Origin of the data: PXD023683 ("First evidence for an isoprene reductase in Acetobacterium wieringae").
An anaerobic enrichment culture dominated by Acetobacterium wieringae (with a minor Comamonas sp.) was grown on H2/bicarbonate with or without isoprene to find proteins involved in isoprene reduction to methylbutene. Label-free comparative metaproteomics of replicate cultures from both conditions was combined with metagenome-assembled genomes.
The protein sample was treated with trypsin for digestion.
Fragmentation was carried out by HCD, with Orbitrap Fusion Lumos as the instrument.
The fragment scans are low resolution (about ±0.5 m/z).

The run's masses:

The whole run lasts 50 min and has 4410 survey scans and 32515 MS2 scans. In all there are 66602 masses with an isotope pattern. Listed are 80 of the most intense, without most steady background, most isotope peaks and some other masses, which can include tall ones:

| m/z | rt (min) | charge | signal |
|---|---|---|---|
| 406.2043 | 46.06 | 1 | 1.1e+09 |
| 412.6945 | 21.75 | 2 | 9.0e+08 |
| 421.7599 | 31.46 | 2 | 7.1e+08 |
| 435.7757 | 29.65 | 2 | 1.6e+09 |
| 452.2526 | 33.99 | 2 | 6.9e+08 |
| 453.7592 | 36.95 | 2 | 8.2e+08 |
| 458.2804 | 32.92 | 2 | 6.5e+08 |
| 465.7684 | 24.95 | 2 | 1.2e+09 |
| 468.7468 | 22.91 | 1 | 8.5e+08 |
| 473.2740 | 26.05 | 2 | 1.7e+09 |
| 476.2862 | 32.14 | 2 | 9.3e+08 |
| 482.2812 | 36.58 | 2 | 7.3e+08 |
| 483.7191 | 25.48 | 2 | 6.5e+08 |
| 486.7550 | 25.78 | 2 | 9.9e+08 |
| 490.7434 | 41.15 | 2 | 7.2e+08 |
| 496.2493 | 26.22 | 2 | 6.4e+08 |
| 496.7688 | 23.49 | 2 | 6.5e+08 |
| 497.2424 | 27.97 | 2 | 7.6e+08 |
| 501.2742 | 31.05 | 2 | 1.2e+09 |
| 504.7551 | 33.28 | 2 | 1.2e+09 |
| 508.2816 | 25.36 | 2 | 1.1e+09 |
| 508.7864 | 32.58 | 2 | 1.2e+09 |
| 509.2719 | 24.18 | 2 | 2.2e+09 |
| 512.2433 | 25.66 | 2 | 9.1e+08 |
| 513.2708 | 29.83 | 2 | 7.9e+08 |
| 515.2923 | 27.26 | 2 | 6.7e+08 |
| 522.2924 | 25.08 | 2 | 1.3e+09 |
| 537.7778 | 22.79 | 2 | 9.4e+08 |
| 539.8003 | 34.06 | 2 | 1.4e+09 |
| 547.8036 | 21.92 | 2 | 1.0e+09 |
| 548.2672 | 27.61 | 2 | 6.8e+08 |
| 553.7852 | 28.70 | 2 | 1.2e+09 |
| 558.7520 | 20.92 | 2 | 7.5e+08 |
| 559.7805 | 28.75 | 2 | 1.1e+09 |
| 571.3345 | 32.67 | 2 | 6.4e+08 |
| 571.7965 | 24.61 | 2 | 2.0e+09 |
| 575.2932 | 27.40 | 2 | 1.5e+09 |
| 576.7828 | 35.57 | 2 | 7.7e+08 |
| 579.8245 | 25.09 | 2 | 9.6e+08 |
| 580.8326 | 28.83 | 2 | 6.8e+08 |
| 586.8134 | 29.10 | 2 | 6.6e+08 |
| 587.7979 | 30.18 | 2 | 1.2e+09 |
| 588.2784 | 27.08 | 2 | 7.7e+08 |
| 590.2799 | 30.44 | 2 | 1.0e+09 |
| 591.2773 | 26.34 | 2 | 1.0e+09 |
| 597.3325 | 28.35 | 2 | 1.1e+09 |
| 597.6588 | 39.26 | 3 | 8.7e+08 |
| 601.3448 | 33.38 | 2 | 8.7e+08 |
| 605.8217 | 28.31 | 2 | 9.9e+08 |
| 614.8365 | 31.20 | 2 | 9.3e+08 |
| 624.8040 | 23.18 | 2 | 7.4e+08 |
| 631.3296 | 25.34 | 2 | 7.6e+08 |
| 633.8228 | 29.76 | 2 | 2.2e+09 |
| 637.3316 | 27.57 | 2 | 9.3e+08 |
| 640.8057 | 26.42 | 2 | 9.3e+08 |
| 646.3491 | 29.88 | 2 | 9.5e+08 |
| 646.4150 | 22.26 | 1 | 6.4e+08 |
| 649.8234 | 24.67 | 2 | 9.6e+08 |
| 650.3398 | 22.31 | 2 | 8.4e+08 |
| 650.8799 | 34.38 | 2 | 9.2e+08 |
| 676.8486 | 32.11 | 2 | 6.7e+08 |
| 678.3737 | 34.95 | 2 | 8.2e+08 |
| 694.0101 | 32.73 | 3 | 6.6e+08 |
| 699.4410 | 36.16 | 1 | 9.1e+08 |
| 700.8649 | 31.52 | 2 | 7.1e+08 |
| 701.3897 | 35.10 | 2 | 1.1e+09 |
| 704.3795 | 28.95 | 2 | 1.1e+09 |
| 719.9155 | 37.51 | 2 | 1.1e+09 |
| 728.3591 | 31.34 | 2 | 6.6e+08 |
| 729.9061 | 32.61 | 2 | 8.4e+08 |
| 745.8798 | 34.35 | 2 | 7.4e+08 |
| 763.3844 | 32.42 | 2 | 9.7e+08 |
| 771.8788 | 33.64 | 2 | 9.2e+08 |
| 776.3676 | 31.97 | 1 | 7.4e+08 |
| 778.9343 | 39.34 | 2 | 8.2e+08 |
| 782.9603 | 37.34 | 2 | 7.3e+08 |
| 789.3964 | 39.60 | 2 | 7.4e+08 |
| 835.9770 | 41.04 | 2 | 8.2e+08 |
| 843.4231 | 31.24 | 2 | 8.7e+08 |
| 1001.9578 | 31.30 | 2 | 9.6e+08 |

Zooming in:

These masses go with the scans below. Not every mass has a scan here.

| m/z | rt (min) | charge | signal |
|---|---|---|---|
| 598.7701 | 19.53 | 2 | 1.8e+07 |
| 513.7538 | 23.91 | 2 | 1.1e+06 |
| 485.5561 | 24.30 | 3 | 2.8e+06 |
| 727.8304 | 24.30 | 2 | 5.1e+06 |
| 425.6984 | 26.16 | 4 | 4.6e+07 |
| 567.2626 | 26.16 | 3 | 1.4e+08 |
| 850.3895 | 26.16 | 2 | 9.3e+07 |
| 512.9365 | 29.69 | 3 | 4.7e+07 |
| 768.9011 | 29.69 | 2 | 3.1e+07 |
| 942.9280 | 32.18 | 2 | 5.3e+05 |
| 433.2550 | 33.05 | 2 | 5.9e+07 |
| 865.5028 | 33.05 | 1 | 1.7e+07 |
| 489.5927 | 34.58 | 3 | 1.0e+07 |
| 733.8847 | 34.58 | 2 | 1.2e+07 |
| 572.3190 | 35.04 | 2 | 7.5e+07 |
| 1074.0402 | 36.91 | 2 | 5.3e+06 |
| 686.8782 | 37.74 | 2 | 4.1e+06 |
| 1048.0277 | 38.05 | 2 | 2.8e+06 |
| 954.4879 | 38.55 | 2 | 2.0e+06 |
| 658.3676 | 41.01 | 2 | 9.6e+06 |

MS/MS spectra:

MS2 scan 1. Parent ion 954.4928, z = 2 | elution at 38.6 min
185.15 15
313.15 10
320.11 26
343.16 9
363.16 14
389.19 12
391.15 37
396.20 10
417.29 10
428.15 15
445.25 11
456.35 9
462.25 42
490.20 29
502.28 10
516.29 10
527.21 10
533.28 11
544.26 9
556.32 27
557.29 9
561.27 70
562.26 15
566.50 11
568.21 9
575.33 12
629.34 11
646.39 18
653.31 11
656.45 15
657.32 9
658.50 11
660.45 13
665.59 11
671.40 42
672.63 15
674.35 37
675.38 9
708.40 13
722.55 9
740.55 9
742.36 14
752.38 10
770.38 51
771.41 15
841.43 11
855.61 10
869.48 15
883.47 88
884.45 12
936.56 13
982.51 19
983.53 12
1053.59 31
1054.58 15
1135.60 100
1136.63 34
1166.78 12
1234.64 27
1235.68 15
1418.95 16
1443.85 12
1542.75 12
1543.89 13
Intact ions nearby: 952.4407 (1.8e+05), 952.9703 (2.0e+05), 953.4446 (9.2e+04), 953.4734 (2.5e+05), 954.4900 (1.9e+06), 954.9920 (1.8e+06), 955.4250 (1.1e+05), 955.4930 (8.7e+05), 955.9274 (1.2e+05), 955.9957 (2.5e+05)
Peptide matches:
1. GDFAVAIVPQSDKDVLAY (confident, 99%)
Peak labels:
185.15 15 unknown
313.15 10 unknown
320.11 26 b3
343.16 9 unknown
363.16 14 a4
389.19 12 unknown
391.15 37 b4
396.20 10 unknown
417.29 10 unknown
428.15 15 unknown
445.25 11 unknown
456.35 9 unknown
462.25 42 a5
490.20 29 b5
502.28 10 unknown
516.29 10 unknown
527.21 10 unknown
533.28 11 a6
544.26 9 unknown
556.32 27 unknown
557.29 9 unknown
561.27 70 b6
562.26 15 unknown
566.50 11 unknown
568.21 9 y10(2+)
575.33 12 unknown
629.34 11 unknown
646.39 18 a7
653.31 11 unknown
656.45 15 unknown
657.32 9 unknown
658.50 11 unknown
660.45 13 unknown
665.59 11 unknown
671.40 42 unknown
672.63 15 unknown
674.35 37 b7
675.38 9 b7 13C
708.40 13 y6
722.55 9 b14(2+)
740.55 9 unknown
742.36 14 unknown
752.38 10 unknown
770.38 51 unknown
771.41 15 unknown
841.43 11 unknown
855.61 10 unknown
869.48 15 unknown
883.47 88 unknown
884.45 12 unknown
936.56 13 unknown
982.51 19 unknown
983.53 12 unknown
1053.59 31 unknown
1054.58 15 unknown
1135.60 100 y10
1136.63 34 y10 13C
1166.78 12 unknown
1234.64 27 y11
1235.68 15 y11 13C
1418.95 16 unknown
1443.85 12 b14
1542.75 12 b15
1543.89 13 b15 13C

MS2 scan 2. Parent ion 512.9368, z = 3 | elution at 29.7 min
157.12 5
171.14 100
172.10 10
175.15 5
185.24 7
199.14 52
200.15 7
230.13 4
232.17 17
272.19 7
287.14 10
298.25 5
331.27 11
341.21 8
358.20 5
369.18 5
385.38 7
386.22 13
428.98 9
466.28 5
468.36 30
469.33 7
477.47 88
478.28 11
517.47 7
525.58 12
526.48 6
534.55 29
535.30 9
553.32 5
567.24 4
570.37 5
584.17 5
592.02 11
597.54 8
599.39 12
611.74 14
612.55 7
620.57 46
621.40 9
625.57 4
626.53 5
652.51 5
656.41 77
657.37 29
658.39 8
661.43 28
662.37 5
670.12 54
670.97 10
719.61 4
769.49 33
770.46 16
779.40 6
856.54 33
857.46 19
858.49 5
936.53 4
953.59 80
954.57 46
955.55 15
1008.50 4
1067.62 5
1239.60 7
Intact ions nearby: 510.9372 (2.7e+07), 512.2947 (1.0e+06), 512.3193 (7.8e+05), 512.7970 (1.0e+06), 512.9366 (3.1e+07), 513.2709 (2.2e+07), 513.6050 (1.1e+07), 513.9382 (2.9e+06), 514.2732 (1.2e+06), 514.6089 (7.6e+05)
Peptide matches:
1. VVVGDNPSLGMHVGR (confident, 99%)
Peak labels:
157.12 5 unknown
171.14 100 a2
172.10 10 unknown
175.15 5 y1
185.24 7 unknown
199.14 52 b2
200.15 7 unknown
230.13 4 unknown
232.17 17 y2
272.19 7 unknown
287.14 10 unknown
298.25 5 b3
331.27 11 y3
341.21 8 b7(2+)
358.20 5 unknown
369.18 5 unknown
385.38 7 y7(2+)
386.22 13 unknown
428.98 9 y8(2+)
466.28 5 unknown
468.36 30 y4
469.33 7 y4 13C
477.47 88 y9(2+)
478.28 11 unknown
517.47 7 unknown
525.58 12 y10-H2O(2+)
526.48 6 unknown
534.55 29 y10(2+)
535.30 9 unknown
553.32 5 unknown
567.24 4 unknown
570.37 5 unknown
584.17 5 unknown
592.02 11 y11(2+)
597.54 8 unknown
599.39 12 y5
611.74 14 unknown
612.55 7 unknown
620.57 46 y12(2+)
621.40 9 unknown
625.57 4 unknown
626.53 5 unknown
652.51 5 unknown
656.41 77 y6
657.37 29 y6 13C
658.39 8 unknown
661.43 28 unknown
662.37 5 unknown
670.12 54 y13(2+)
670.97 10 unknown
719.61 4 y14(2+)
769.49 33 y7
770.46 16 y7 13C
779.40 6 unknown
856.54 33 y8
857.46 19 y8 13C
858.49 5 unknown
936.53 4 y9-NH3
953.59 80 y9
954.57 46 y9 13C
955.55 15 unknown
1008.50 4 unknown
1067.62 5 y10
1239.60 7 y12

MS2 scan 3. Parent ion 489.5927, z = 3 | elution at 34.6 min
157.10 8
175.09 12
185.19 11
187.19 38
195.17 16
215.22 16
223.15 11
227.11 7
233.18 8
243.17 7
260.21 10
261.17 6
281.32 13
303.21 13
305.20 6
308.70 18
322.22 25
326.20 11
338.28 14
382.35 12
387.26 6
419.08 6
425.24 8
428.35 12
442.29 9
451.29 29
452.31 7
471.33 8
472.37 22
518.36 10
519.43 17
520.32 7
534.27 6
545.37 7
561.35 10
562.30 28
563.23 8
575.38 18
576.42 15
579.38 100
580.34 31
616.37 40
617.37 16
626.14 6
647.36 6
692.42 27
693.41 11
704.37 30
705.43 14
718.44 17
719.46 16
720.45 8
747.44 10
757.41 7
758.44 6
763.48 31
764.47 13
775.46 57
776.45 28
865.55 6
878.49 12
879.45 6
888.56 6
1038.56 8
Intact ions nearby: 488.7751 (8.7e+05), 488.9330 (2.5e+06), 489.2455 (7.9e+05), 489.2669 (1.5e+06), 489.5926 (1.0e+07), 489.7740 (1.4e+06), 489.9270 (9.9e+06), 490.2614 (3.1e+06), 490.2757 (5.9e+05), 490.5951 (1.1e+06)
Peptide matches:
1. KLADFEAIQEFR (confident, 99%)
Peak labels:
157.10 8 unknown
175.09 12 y1
185.19 11 unknown
187.19 38 unknown
195.17 16 unknown
215.22 16 unknown
223.15 11 unknown
227.11 7 unknown
233.18 8 unknown
243.17 7 unknown
260.21 10 unknown
261.17 6 unknown
281.32 13 unknown
303.21 13 unknown
305.20 6 y2-NH3
308.70 18 unknown
322.22 25 y2
326.20 11 unknown
338.28 14 unknown
382.35 12 y6(2+)
387.26 6 unknown
419.08 6 unknown
425.24 8 unknown
428.35 12 b4
442.29 9 unknown
451.29 29 y3
452.31 7 y3 13C
471.33 8 unknown
472.37 22 unknown
518.36 10 unknown
519.43 17 unknown
520.32 7 unknown
534.27 6 unknown
545.37 7 unknown
561.35 10 y4-H2O
562.30 28 y4-NH3
563.23 8 y4-NH3 13C
575.38 18 b5
576.42 15 unknown
579.38 100 y4
580.34 31 y4 13C
616.37 40 unknown
617.37 16 unknown
626.14 6 unknown
647.36 6 unknown
692.42 27 y5
693.41 11 y5 13C
704.37 30 b6
705.43 14 b6 13C
718.44 17 unknown
719.46 16 unknown
720.45 8 unknown
747.44 10 unknown
757.41 7 b7-H2O
758.44 6 unknown
763.48 31 y6
764.47 13 y6 13C
775.46 57 b7
776.45 28 b7 13C
865.55 6 unknown
878.49 12 unknown
879.45 6 unknown
888.56 6 b8
1038.56 8 unknown

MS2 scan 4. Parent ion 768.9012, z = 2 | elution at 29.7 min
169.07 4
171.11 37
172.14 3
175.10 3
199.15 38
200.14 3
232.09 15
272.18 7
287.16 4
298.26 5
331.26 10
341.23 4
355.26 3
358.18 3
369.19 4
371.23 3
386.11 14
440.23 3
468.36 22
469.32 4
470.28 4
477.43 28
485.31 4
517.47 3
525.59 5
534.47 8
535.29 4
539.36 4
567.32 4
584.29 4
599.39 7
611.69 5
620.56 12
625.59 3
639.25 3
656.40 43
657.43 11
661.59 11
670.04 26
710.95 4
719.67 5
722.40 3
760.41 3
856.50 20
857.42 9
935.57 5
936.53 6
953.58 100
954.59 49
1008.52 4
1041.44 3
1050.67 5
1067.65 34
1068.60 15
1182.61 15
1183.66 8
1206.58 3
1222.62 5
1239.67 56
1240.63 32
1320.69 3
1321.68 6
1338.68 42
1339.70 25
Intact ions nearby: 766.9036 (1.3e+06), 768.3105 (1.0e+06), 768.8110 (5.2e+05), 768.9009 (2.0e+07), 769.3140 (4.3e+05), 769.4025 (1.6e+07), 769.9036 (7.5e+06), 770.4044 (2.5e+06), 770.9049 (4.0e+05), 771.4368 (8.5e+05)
Same neutral mass as scan 2, at another charge and at about the same time. The peaks in common include scan 2's y8, y9, y9(2+), y10, y10(2+), y12, y12(2+) and y13(2+).
Peptide matches:
1. VVVGDNPSLGMHVGR (confident, 99%)
Peak labels:
169.07 4 unknown
171.11 37 a2
172.14 3 unknown
175.10 3 y1
199.15 38 b2
200.14 3 unknown
232.09 15 y2
272.18 7 unknown
287.16 4 unknown
298.26 5 b3
331.26 10 y3
341.23 4 unknown
355.26 3 b4
358.18 3 unknown
369.19 4 unknown
371.23 3 unknown
386.11 14 unknown
440.23 3 unknown
468.36 22 y4
469.32 4 y4 13C
470.28 4 b5
477.43 28 y9(2+)
485.31 4 unknown
517.47 3 unknown
525.59 5 unknown
534.47 8 y10(2+)
535.29 4 unknown
539.36 4 unknown
567.32 4 b6-NH3
584.29 4 b6
599.39 7 y5
611.69 5 unknown
620.56 12 y12(2+)
625.59 3 unknown
639.25 3 unknown
656.40 43 y6
657.43 11 y6 13C
661.59 11 unknown
670.04 26 y13(2+)
710.95 4 unknown
719.67 5 unknown
722.40 3 unknown
760.41 3 unknown
856.50 20 y8
857.42 9 y8 13C
935.57 5 y9-H2O
936.53 6 y9-NH3
953.58 100 y9
954.59 49 y9 13C
1008.52 4 unknown
1041.44 3 unknown
1050.67 5 unknown
1067.65 34 y10
1068.60 15 y10 13C
1182.61 15 y11
1183.66 8 y11 13C
1206.58 3 b12
1222.62 5 y12-NH3
1239.67 56 y12
1240.63 32 y12 13C
1320.69 3 y13-H2O
1321.68 6 y13-NH3
1338.68 42 y13
1339.70 25 y13 13C

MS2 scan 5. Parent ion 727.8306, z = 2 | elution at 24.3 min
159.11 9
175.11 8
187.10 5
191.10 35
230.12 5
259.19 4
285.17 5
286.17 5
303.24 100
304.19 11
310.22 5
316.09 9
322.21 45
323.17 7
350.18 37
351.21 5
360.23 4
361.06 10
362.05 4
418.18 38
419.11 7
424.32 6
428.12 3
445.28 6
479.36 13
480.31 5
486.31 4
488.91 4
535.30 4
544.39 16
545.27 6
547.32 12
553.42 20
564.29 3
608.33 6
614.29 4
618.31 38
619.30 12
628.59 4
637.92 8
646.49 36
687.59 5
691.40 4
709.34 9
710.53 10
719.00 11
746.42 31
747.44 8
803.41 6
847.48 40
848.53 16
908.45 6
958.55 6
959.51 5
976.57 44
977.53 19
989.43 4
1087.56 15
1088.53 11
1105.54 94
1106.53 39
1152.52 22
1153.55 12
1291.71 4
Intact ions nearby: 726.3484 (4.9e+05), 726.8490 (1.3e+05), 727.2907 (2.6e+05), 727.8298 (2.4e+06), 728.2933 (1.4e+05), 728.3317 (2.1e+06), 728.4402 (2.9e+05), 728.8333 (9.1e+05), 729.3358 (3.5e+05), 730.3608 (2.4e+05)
Peptide matches:
1. YWEETKAEDQR (confident, 99%)
Peak labels:
159.11 9 immonium W
175.11 8 y1
187.10 5 unknown
191.10 35 unknown
230.12 5 unknown
259.19 4 unknown
285.17 5 y2-H2O
286.17 5 y2-NH3
303.24 100 y2
304.19 11 unknown
310.22 5 unknown
316.09 9 unknown
322.21 45 a2
323.17 7 unknown
350.18 37 b2
351.21 5 b2 13C
360.23 4 unknown
361.06 10 unknown
362.05 4 unknown
418.18 38 y3
419.11 7 y3 13C
424.32 6 y7(2+)
428.12 3 unknown
445.28 6 unknown
479.36 13 b3
480.31 5 b3 13C
486.31 4 unknown
488.91 4 y8(2+)
535.30 4 unknown
544.39 16 y9-H2O(2+)
545.27 6 unknown
547.32 12 y4
553.42 20 y9(2+)
564.29 3 unknown
608.33 6 b4
614.29 4 unknown
618.31 38 y5
619.30 12 y5 13C
628.59 4 unknown
637.92 8 unknown
646.49 36 y10(2+)
687.59 5 unknown
691.40 4 b5-H2O
709.34 9 b5
710.53 10 unknown
719.00 11 precursor-H2O(2+)
746.42 31 y6
747.44 8 y6 13C
803.41 6 unknown
847.48 40 y7
848.53 16 y7 13C
908.45 6 b7
958.55 6 y8-H2O
959.51 5 unknown
976.57 44 y8
977.53 19 y8 13C
989.43 4 unknown
1087.56 15 y9-H2O
1088.53 11 unknown
1105.54 94 y9
1106.53 39 y9 13C
1152.52 22 b9
1153.55 12 b9 13C
1291.71 4 y10

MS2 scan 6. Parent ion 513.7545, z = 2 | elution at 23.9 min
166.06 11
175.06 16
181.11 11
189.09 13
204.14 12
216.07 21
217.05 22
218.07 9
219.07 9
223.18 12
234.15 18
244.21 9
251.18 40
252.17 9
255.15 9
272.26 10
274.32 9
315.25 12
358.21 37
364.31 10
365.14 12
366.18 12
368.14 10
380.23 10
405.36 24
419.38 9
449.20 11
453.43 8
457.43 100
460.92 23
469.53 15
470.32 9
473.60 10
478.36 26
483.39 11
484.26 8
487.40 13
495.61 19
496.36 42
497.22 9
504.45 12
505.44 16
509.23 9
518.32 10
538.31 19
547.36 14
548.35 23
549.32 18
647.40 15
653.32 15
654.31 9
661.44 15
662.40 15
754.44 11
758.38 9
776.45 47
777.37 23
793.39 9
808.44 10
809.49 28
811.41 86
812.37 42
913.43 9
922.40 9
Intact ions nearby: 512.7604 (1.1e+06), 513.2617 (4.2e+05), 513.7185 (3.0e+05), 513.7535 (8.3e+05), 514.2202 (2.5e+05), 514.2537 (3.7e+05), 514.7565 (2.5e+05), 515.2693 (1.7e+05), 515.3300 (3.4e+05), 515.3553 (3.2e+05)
Peptide matches:
1. LHEEWQGK (confident, 98%)
Peak labels:
166.06 11 unknown
175.06 16 unknown
181.11 11 unknown
189.09 13 unknown
204.14 12 y2
216.07 21 unknown
217.05 22 unknown
218.07 9 unknown
219.07 9 unknown
223.18 12 a2
234.15 18 unknown
244.21 9 unknown
251.18 40 b2
252.17 9 unknown
255.15 9 unknown
272.26 10 unknown
274.32 9 unknown
315.25 12 y3-NH3 or y5-H2O(2+)
358.21 37 unknown
364.31 10 unknown
365.14 12 unknown
366.18 12 unknown
368.14 10 unknown
380.23 10 b3
405.36 24 unknown
419.38 9 unknown
449.20 11 unknown
453.43 8 unknown
457.43 100 y7(2+)
460.92 23 unknown
469.53 15 unknown
470.32 9 unknown
473.60 10 unknown
478.36 26 unknown
483.39 11 unknown
484.26 8 unknown
487.40 13 unknown
495.61 19 unknown
496.36 42 unknown
497.22 9 unknown
504.45 12 unknown
505.44 16 unknown
509.23 9 b4
518.32 10 y4
538.31 19 unknown
547.36 14 unknown
548.35 23 unknown
549.32 18 unknown
647.40 15 y5
653.32 15 unknown
654.31 9 unknown
661.44 15 unknown
662.40 15 unknown
754.44 11 unknown
758.38 9 unknown
776.45 47 y6
777.37 23 y6 13C
793.39 9 unknown
808.44 10 unknown
809.49 28 unknown
811.41 86 unknown
812.37 42 unknown
913.43 9 y7
922.40 9 unknown

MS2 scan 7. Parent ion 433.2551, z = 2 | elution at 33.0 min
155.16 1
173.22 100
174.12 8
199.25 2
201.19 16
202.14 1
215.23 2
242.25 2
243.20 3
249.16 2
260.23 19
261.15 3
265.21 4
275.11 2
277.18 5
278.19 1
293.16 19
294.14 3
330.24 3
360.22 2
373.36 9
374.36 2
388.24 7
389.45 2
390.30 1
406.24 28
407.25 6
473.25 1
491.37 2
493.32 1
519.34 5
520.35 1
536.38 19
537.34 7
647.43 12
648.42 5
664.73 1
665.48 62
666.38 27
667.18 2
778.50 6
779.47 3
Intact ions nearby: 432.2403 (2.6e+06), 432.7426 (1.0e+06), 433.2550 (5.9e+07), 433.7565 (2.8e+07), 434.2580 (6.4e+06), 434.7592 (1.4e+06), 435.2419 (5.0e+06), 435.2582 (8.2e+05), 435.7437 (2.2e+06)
Peptide matches:
1. SLEYLIK (confident, 99%)
Peak labels:
155.16 1 unknown
173.22 100 a2
174.12 8 unknown
199.25 2 unknown
201.19 16 b2
202.14 1 unknown
215.23 2 unknown
242.25 2 y2-H2O
243.20 3 y2-NH3
249.16 2 unknown
260.23 19 y2
261.15 3 unknown
265.21 4 unknown
275.11 2 unknown
277.18 5 unknown
278.19 1 unknown
293.16 19 unknown
294.14 3 unknown
330.24 3 b3
360.22 2 unknown
373.36 9 y3
374.36 2 y3 13C
388.24 7 unknown
389.45 2 unknown
390.30 1 unknown
406.24 28 unknown
407.25 6 unknown
473.25 1 unknown
491.37 2 unknown
493.32 1 b4
519.34 5 y4-NH3
520.35 1 y4-NH3 13C
536.38 19 y4
537.34 7 y4 13C
647.43 12 y5-H2O
648.42 5 unknown
664.73 1 unknown
665.48 62 y5
666.38 27 y5 13C
667.18 2 unknown
778.50 6 y6
779.47 3 y6 13C

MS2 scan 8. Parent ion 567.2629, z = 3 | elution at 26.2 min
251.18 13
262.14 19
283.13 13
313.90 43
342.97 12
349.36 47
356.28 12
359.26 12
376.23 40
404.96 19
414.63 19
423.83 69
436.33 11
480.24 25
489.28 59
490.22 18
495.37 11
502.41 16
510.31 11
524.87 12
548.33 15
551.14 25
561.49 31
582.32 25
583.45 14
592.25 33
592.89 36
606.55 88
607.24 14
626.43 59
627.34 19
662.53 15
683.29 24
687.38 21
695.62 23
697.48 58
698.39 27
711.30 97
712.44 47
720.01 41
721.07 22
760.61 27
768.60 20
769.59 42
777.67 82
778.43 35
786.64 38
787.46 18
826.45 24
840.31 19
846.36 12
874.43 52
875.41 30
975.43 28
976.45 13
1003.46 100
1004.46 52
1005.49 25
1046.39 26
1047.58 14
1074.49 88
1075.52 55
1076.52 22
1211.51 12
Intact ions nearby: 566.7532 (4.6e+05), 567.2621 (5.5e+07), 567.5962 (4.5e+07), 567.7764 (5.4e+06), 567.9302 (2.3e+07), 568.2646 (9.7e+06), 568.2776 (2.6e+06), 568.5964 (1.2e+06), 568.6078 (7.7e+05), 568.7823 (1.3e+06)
Peptide matches:
1. YFRDEYEAHINDK (confident, 99%)
Peak labels:
251.18 13 unknown
262.14 19 y2
283.13 13 unknown
313.90 43 y5(2+)
342.97 12 unknown
349.36 47 y6(2+)
356.28 12 b5(2+)
359.26 12 unknown
376.23 40 y3
404.96 19 unknown
414.63 19 unknown
423.83 69 unknown
436.33 11 unknown
480.24 25 unknown
489.28 59 y4
490.22 18 y4 13C
495.37 11 y8(2+)
502.41 16 b7(2+)
510.31 11 unknown
524.87 12 unknown
548.33 15 unknown
551.14 25 unknown
561.49 31 precursor-H2O(3+)
582.32 25 b4
583.45 14 unknown
592.25 33 unknown
592.89 36 unknown
606.55 88 b9(2+)
607.24 14 unknown
626.43 59 y5
627.34 19 y5 13C
662.53 15 unknown
683.29 24 unknown
687.38 21 unknown
695.62 23 y11(2+)
697.48 58 y6
698.39 27 y6 13C
711.30 97 b5
712.44 47 b5 13C
720.01 41 b11(2+)
721.07 22 unknown
760.61 27 unknown
768.60 20 unknown
769.59 42 unknown
777.67 82 b12(2+)
778.43 35 unknown
786.64 38 unknown
787.46 18 unknown
826.45 24 y7
840.31 19 unknown
846.36 12 unknown
874.43 52 b6
875.41 30 b6 13C
975.43 28 unknown
976.45 13 unknown
1003.46 100 b7
1004.46 52 b7 13C
1005.49 25 unknown
1046.39 26 unknown
1047.58 14 unknown
1074.49 88 b8
1075.52 55 b8 13C
1076.52 22 unknown
1211.51 12 b9

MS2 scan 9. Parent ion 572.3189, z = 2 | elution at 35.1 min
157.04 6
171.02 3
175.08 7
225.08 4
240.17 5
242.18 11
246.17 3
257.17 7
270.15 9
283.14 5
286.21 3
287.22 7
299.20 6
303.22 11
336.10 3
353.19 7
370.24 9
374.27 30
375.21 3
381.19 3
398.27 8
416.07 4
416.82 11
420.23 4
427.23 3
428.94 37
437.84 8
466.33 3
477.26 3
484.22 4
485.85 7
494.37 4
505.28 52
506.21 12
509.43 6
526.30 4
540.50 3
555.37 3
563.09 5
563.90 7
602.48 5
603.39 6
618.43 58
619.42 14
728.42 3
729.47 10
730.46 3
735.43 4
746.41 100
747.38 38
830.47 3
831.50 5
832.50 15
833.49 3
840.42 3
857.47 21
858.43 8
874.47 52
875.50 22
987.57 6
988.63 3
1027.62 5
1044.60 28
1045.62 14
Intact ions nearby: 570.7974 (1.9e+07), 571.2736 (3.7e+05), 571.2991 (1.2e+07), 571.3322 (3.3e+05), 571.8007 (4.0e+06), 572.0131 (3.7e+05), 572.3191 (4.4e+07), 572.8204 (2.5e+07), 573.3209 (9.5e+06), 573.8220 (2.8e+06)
Peptide matches:
1. VGLQQLMAGAR (confident, 99%)
Peak labels:
157.04 6 unknown
171.02 3 unknown
175.08 7 y1
225.08 4 unknown
240.17 5 unknown
242.18 11 a3
246.17 3 y2
257.17 7 unknown
270.15 9 b3
283.14 5 unknown
286.21 3 y3-NH3
287.22 7 unknown
299.20 6 unknown
303.22 11 y3
336.10 3 unknown
353.19 7 unknown
370.24 9 a4
374.27 30 y4
375.21 3 y4 13C
381.19 3 b4-NH3
398.27 8 b4
416.07 4 unknown
416.82 11 unknown
420.23 4 unknown
427.23 3 unknown
428.94 37 unknown
437.84 8 y8(2+)
466.33 3 unknown
477.26 3 unknown
484.22 4 unknown
485.85 7 unknown
494.37 4 y9(2+)
505.28 52 y5
506.21 12 y5 13C
509.43 6 unknown
526.30 4 b5
540.50 3 unknown
555.37 3 unknown
563.09 5 unknown
563.90 7 unknown
602.48 5 unknown
603.39 6 unknown
618.43 58 y6
619.42 14 y6 13C
728.42 3 y7-H2O
729.47 10 y7-NH3
730.46 3 y7-NH3 13C
735.43 4 unknown
746.41 100 y7
747.38 38 y7 13C
830.47 3 unknown
831.50 5 unknown
832.50 15 unknown
833.49 3 unknown
840.42 3 unknown
857.47 21 y8-NH3
858.43 8 y8-NH3 13C
874.47 52 y8
875.50 22 y8 13C
987.57 6 y9
988.63 3 y9 13C
1027.62 5 y10-NH3
1044.60 28 y10
1045.62 14 y10 13C

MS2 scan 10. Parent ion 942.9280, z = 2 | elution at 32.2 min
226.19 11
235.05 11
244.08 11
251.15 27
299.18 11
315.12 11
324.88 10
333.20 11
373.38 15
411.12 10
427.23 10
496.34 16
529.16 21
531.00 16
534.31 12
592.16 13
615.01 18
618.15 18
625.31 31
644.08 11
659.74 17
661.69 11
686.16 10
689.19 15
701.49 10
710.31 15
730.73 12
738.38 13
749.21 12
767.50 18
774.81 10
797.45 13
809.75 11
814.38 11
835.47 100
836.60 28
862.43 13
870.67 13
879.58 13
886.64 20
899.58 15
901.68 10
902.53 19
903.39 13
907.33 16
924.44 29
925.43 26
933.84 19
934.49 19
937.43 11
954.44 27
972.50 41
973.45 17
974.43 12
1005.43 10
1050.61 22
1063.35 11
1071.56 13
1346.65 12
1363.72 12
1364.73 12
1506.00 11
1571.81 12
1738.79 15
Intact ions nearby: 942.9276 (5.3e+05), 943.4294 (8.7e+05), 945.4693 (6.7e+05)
Peptide matches:
1. FMNEEYVHPIEDYAK (confident, 98%)
Peak labels:
226.19 11 unknown
235.05 11 unknown
244.08 11 unknown
251.15 27 a2
299.18 11 unknown
315.12 11 unknown
324.88 10 unknown
333.20 11 unknown
373.38 15 unknown
411.12 10 unknown
427.23 10 unknown
496.34 16 y4
529.16 21 unknown
531.00 16 unknown
534.31 12 unknown
592.16 13 unknown
615.01 18 unknown
618.15 18 y10(2+)
625.31 31 y5
644.08 11 unknown
659.74 17 unknown
661.69 11 unknown
686.16 10 unknown
689.19 15 unknown
701.49 10 unknown
710.31 15 unknown
730.73 12 unknown
738.38 13 y6
749.21 12 unknown
767.50 18 unknown
774.81 10 unknown
797.45 13 b6-NH3
809.75 11 unknown
814.38 11 b6
835.47 100 y7
836.60 28 y7 13C
862.43 13 unknown
870.67 13 unknown
879.58 13 unknown
886.64 20 unknown
899.58 15 unknown
901.68 10 unknown
902.53 19 unknown
903.39 13 unknown
907.33 16 unknown
924.44 29 unknown
925.43 26 unknown
933.84 19 precursor-H2O(2+)
934.49 19 unknown
937.43 11 unknown
954.44 27 unknown
972.50 41 y8
973.45 17 y8 13C
974.43 12 unknown
1005.43 10 unknown
1050.61 22 b8
1063.35 11 unknown
1071.56 13 y9
1346.65 12 y11-NH3
1363.72 12 y11
1364.73 12 y11 13C
1506.00 11 unknown
1571.81 12 unknown
1738.79 15 b14

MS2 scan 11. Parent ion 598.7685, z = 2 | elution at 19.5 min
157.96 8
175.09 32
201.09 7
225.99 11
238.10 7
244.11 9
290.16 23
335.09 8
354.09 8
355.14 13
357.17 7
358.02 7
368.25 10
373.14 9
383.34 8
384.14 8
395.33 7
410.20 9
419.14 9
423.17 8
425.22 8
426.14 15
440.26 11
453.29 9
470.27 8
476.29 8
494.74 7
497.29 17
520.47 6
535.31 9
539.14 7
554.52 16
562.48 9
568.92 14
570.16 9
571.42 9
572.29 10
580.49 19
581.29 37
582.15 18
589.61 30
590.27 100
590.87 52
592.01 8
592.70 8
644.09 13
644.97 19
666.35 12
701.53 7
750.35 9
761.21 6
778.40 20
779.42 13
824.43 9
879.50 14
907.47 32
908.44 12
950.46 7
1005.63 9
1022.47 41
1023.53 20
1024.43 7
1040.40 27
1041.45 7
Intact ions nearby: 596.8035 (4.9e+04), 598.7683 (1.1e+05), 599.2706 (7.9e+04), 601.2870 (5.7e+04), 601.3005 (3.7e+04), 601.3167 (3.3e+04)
Peptide matches:
1. RGYSQGEEDR (confident, 98%)
Peak labels:
157.96 8 unknown
175.09 32 y1
201.09 7 unknown
225.99 11 unknown
238.10 7 unknown
244.11 9 unknown
290.16 23 y2
335.09 8 unknown
354.09 8 unknown
355.14 13 unknown
357.17 7 unknown
358.02 7 unknown
368.25 10 unknown
373.14 9 unknown
383.34 8 unknown
384.14 8 unknown
395.33 7 unknown
410.20 9 unknown
419.14 9 y3
423.17 8 unknown
425.22 8 unknown
426.14 15 unknown
440.26 11 unknown
453.29 9 unknown
470.27 8 unknown
476.29 8 unknown
494.74 7 unknown
497.29 17 unknown
520.47 6 unknown
535.31 9 unknown
539.14 7 unknown
554.52 16 unknown
562.48 9 unknown
568.92 14 unknown
570.16 9 unknown
571.42 9 unknown
572.29 10 unknown
580.49 19 unknown
581.29 37 unknown
582.15 18 unknown
589.61 30 precursor-H2O(2+)
590.27 100 unknown
590.87 52 unknown
592.01 8 unknown
592.70 8 unknown
644.09 13 unknown
644.97 19 unknown
666.35 12 unknown
701.53 7 unknown
750.35 9 a7
761.21 6 b7-NH3
778.40 20 b7
779.42 13 b7 13C
824.43 9 unknown
879.50 14 unknown
907.47 32 b8
908.44 12 b8 13C
950.46 7 unknown
1005.63 9 unknown
1022.47 41 b9
1023.53 20 b9 13C
1024.43 7 unknown
1040.40 27 y9
1041.45 7 y9 13C

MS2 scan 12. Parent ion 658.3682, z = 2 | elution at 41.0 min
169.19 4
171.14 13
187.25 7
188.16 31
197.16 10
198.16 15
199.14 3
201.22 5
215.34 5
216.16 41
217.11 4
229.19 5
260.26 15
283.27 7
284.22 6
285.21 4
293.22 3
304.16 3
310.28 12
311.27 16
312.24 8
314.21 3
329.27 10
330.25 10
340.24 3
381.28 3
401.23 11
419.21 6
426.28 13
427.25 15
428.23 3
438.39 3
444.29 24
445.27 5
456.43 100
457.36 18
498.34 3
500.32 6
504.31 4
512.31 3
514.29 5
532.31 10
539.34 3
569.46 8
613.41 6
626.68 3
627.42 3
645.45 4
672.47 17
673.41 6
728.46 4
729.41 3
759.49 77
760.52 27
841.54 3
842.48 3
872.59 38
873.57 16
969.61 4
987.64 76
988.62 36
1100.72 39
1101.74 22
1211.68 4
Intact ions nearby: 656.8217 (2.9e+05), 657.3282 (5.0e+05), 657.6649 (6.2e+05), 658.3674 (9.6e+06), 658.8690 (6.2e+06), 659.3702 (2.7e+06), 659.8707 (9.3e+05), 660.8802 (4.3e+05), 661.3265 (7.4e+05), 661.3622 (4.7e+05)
Peptide matches:
1. NTLDISCIPVLK (confident, 99%)
Peak labels:
169.19 4 unknown
171.14 13 unknown
187.25 7 unknown
188.16 31 a2
197.16 10 unknown
198.16 15 b2-H2O
199.14 3 unknown
201.22 5 unknown
215.34 5 unknown
216.16 41 b2
217.11 4 unknown
229.19 5 unknown
260.26 15 y2
283.27 7 unknown
284.22 6 unknown
285.21 4 unknown
293.22 3 unknown
304.16 3 unknown
310.28 12 unknown
311.27 16 b3-H2O
312.24 8 unknown
314.21 3 unknown
329.27 10 b3
330.25 10 unknown
340.24 3 unknown
381.28 3 unknown
401.23 11 unknown
419.21 6 unknown
426.28 13 b4-H2O
427.25 15 b4-NH3
428.23 3 b4-NH3 13C
438.39 3 y4-H2O
444.29 24 b4
445.27 5 b4 13C
456.43 100 y4
457.36 18 y4 13C
498.34 3 unknown
500.32 6 unknown
504.31 4 unknown
512.31 3 unknown
514.29 5 unknown
532.31 10 unknown
539.34 3 b5-H2O
569.46 8 y5
613.41 6 unknown
626.68 3 unknown
627.42 3 b6-NH3
645.45 4 unknown
672.47 17 y6
673.41 6 y6 13C
728.46 4 unknown
729.41 3 unknown
759.49 77 y7
760.52 27 y7 13C
841.54 3 unknown
842.48 3 unknown
872.59 38 y8
873.57 16 y8 13C
969.61 4 y9-H2O
987.64 76 y9
988.62 36 y9 13C
1100.72 39 y10
1101.74 22 y10 13C
1211.68 4 unknown

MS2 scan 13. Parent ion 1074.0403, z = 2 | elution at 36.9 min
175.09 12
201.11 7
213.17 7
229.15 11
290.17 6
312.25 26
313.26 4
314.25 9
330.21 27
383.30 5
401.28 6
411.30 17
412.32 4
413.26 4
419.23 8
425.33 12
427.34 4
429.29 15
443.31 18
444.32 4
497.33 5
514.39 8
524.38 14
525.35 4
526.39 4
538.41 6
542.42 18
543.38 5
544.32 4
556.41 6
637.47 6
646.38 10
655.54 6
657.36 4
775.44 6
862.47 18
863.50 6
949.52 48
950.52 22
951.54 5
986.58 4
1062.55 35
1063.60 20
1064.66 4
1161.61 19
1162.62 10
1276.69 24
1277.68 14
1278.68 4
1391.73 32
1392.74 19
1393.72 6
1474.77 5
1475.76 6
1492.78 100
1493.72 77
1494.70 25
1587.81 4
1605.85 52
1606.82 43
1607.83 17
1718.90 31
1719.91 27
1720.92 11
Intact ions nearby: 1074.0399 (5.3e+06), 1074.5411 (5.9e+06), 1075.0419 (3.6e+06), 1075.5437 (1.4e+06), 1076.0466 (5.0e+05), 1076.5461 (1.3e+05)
Peptide matches:
1. VETVLITDDVISSENIEDR (confident, 99%)
Peak labels:
175.09 12 y1
201.11 7 a2
213.17 7 unknown
229.15 11 b2
290.17 6 y2
312.25 26 b3-H2O
313.26 4 unknown
314.25 9 unknown
330.21 27 b3
383.30 5 unknown
401.28 6 unknown
411.30 17 b4-H2O
412.32 4 unknown
413.26 4 unknown
419.23 8 y3
425.33 12 unknown
427.34 4 unknown
429.29 15 b4
443.31 18 unknown
444.32 4 unknown
497.33 5 unknown
514.39 8 a5
524.38 14 b5-H2O
525.35 4 unknown
526.39 4 unknown
538.41 6 unknown
542.42 18 b5
543.38 5 b5 13C
544.32 4 unknown
556.41 6 unknown
637.47 6 b6-H2O
646.38 10 y5
655.54 6 b6
657.36 4 unknown
775.44 6 y6
862.47 18 y7
863.50 6 y7 13C
949.52 48 y8
950.52 22 y8 13C
951.54 5 unknown
986.58 4 b9
1062.55 35 y9
1063.60 20 y9 13C
1064.66 4 unknown
1161.61 19 y10
1162.62 10 y10 13C
1276.69 24 y11
1277.68 14 y11 13C
1278.68 4 unknown
1391.73 32 y12
1392.74 19 y12 13C
1393.72 6 unknown
1474.77 5 y13-H2O
1475.76 6 y13-NH3
1492.78 100 y13
1493.72 77 y13 13C
1494.70 25 unknown
1587.81 4 y14-H2O
1605.85 52 y14
1606.82 43 y14 13C
1607.83 17 unknown
1718.90 31 y15
1719.91 27 y15 13C
1720.92 11 unknown

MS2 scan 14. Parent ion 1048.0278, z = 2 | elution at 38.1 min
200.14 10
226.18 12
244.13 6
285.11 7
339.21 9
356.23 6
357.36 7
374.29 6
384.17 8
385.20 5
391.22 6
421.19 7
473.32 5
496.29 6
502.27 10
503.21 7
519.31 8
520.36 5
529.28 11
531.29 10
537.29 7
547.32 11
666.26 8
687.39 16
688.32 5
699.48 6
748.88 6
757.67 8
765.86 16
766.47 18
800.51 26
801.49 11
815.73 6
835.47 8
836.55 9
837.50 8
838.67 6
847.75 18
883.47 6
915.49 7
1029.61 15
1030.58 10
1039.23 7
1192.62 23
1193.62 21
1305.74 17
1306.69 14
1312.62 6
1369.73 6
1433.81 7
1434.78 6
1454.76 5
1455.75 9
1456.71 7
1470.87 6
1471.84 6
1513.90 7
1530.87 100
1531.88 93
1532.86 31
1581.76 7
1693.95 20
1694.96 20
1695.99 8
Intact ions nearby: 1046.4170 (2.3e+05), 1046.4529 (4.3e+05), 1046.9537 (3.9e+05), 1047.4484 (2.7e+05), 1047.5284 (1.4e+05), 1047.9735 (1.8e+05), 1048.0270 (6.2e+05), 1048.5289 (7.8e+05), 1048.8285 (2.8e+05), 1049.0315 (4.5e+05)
Peptide matches:
1. GTGSVYPQLYNDLGVNLER (confident, 99%)
Peak labels:
200.14 10 unknown
226.18 12 unknown
244.13 6 unknown
285.11 7 b4-H2O
339.21 9 unknown
356.23 6 unknown
357.36 7 unknown
374.29 6 a5
384.17 8 b5-H2O
385.20 5 unknown
391.22 6 unknown
421.19 7 unknown
473.32 5 unknown
496.29 6 unknown
502.27 10 unknown
503.21 7 unknown
519.31 8 unknown
520.36 5 unknown
529.28 11 unknown
531.29 10 y4
537.29 7 a6
547.32 11 b6-H2O
666.26 8 unknown
687.39 16 y6
688.32 5 y6 13C
699.48 6 unknown
748.88 6 unknown
757.67 8 unknown
765.86 16 y13(2+)
766.47 18 unknown
800.51 26 y7
801.49 11 y7 13C
815.73 6 unknown
835.47 8 unknown
836.55 9 unknown
837.50 8 unknown
838.67 6 unknown
847.75 18 y14(2+)
883.47 6 unknown
915.49 7 y8
1029.61 15 y9
1030.58 10 y9 13C
1039.23 7 precursor-H2O(2+)
1192.62 23 y10
1193.62 21 y10 13C
1305.74 17 y11
1306.69 14 y11 13C
1312.62 6 unknown
1369.73 6 unknown
1433.81 7 y12
1434.78 6 y12 13C
1454.76 5 unknown
1455.75 9 unknown
1456.71 7 unknown
1470.87 6 unknown
1471.84 6 unknown
1513.90 7 y13-NH3
1530.87 100 y13
1531.88 93 y13 13C
1532.86 31 unknown
1581.76 7 unknown
1693.95 20 y14
1694.96 20 y14 13C
1695.99 8 unknown

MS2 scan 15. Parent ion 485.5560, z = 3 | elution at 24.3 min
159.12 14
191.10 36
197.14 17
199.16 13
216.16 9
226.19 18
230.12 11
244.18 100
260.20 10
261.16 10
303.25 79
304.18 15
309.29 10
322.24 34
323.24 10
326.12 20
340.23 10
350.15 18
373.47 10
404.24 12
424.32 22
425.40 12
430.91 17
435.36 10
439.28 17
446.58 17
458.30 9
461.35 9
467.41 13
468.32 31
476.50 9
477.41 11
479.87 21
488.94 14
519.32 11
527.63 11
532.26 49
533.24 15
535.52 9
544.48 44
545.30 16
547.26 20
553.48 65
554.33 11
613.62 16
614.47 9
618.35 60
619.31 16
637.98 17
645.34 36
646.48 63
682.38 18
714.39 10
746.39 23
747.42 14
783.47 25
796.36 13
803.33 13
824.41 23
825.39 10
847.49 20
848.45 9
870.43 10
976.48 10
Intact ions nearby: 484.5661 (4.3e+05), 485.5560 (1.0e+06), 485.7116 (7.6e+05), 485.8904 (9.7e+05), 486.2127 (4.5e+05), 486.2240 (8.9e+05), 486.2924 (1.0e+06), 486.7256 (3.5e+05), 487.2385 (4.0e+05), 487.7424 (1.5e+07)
Same neutral mass as scan 5, at another charge and at about the same time. Shared peaks include that scan's y5, y6, y7, y7(2+), y8, y8(2+), y9(2+) and y10(2+).
Peptide matches:
1. YWEETKAEDQR (confident, 99%)
Peak labels:
159.12 14 immonium W
191.10 36 unknown
197.14 17 unknown
199.16 13 unknown
216.16 9 unknown
226.19 18 unknown
230.12 11 unknown
244.18 100 unknown
260.20 10 unknown
261.16 10 unknown
303.25 79 y2
304.18 15 unknown
309.29 10 unknown
322.24 34 a2
323.24 10 unknown
326.12 20 unknown
340.23 10 unknown
350.15 18 b2
373.47 10 unknown
404.24 12 unknown
424.32 22 y7(2+)
425.40 12 unknown
430.91 17 unknown
435.36 10 unknown
439.28 17 unknown
446.58 17 unknown
458.30 9 unknown
461.35 9 unknown
467.41 13 unknown
468.32 31 unknown
476.50 9 unknown
477.41 11 unknown
479.87 21 unknown
488.94 14 y8(2+)
519.32 11 b8(2+)
527.63 11 unknown
532.26 49 unknown
533.24 15 unknown
535.52 9 unknown
544.48 44 y9-H2O(2+)
545.30 16 unknown
547.26 20 y4
553.48 65 y9(2+)
554.33 11 unknown
613.62 16 unknown
614.47 9 unknown
618.35 60 y5
619.31 16 y5 13C
637.98 17 unknown
645.34 36 unknown
646.48 63 y10(2+)
682.38 18 unknown
714.39 10 unknown
746.39 23 y6
747.42 14 y6 13C
783.47 25 unknown
796.36 13 unknown
803.33 13 unknown
824.41 23 unknown
825.39 10 unknown
847.49 20 y7
848.45 9 y7 13C
870.43 10 unknown
976.48 10 y8

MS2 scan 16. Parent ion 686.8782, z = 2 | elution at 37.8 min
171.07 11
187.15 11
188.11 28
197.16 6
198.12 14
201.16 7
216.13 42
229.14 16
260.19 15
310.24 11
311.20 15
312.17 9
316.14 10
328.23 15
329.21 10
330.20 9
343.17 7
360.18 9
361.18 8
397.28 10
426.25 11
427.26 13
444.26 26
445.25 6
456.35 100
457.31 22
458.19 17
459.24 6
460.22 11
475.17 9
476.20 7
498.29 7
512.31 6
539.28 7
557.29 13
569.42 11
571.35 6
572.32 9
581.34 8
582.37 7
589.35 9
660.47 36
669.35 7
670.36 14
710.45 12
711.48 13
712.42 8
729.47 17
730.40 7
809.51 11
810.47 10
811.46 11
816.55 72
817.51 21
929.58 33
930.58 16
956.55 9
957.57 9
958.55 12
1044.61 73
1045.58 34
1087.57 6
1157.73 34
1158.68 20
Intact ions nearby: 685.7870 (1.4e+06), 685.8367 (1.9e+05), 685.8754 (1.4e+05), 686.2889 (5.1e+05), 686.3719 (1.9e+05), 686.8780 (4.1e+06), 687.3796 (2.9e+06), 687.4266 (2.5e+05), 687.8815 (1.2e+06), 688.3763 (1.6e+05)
Compared with scan 12, the neutral mass is about 57.02 Da heavier. Recurring here: scan 12's b2, b3, b4, y2, y4 and y5. Shifted by that mass: that scan's y6 to 729.47, y7 to 816.55, y8 to 929.58, y9 to 1044.61, y10 to 1157.73.
Peptide matches:
1. NTLDISC[Carbamidomethyl]IPVLK (confident, 99%)
Peak labels:
171.07 11 unknown
187.15 11 unknown
188.11 28 a2
197.16 6 unknown
198.12 14 b2-H2O
201.16 7 unknown
216.13 42 b2
229.14 16 unknown
260.19 15 y2
310.24 11 unknown
311.20 15 b3-H2O
312.17 9 unknown
316.14 10 unknown
328.23 15 unknown
329.21 10 b3
330.20 9 unknown
343.17 7 unknown
360.18 9 unknown
361.18 8 unknown
397.28 10 unknown
426.25 11 b4-H2O
427.26 13 b4-NH3
444.26 26 b4
445.25 6 b4 13C
456.35 100 y4
457.31 22 y4 13C
458.19 17 unknown
459.24 6 unknown
460.22 11 unknown
475.17 9 unknown
476.20 7 unknown
498.29 7 unknown
512.31 6 unknown
539.28 7 b5-H2O
557.29 13 b5
569.42 11 y5
571.35 6 unknown
572.32 9 unknown
581.34 8 unknown
582.37 7 unknown
589.35 9 unknown
660.47 36 unknown
669.35 7 unknown
670.36 14 unknown
710.45 12 unknown
711.48 13 y6-H2O
712.42 8 unknown
729.47 17 y6
730.40 7 y6 13C
809.51 11 unknown
810.47 10 unknown
811.46 11 unknown
816.55 72 y7
817.51 21 y7 13C
929.58 33 y8
930.58 16 y8 13C
956.55 9 unknown
957.57 9 unknown
958.55 12 unknown
1044.61 73 y9
1045.58 34 y9 13C
1087.57 6 unknown
1157.73 34 y10
1158.68 20 y10 13C

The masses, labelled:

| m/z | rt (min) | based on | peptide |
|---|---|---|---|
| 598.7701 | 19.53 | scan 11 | RGYSQGEEDR |
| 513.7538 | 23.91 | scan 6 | LHEEWQGK |
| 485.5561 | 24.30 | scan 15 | YWEETKAEDQR |
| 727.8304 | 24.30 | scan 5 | YWEETKAEDQR |
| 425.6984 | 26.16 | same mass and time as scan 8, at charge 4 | YFRDEYEAHINDK |
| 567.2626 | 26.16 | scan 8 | YFRDEYEAHINDK |
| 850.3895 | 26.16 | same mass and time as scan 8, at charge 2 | YFRDEYEAHINDK |
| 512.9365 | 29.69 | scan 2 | VVVGDNPSLGMHVGR |
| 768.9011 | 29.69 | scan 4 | VVVGDNPSLGMHVGR |
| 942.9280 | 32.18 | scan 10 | FMNEEYVHPIEDYAK |
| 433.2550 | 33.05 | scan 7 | SLEYLIK |
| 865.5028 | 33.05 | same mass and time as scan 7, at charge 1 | SLEYLIK |
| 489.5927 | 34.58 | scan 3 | KLADFEAIQEFR |
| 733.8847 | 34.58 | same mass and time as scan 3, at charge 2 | KLADFEAIQEFR |
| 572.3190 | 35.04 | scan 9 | VGLQQLMAGAR |
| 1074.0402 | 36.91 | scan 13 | VETVLITDDVISSENIEDR |
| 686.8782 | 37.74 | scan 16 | NTLDISC[Carbamidomethyl]IPVLK |
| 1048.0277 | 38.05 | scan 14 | GTGSVYPQLYNDLGVNLER |
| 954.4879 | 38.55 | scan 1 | GDFAVAIVPQSDKDVLAY |
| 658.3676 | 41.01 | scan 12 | NTLDISCIPVLK |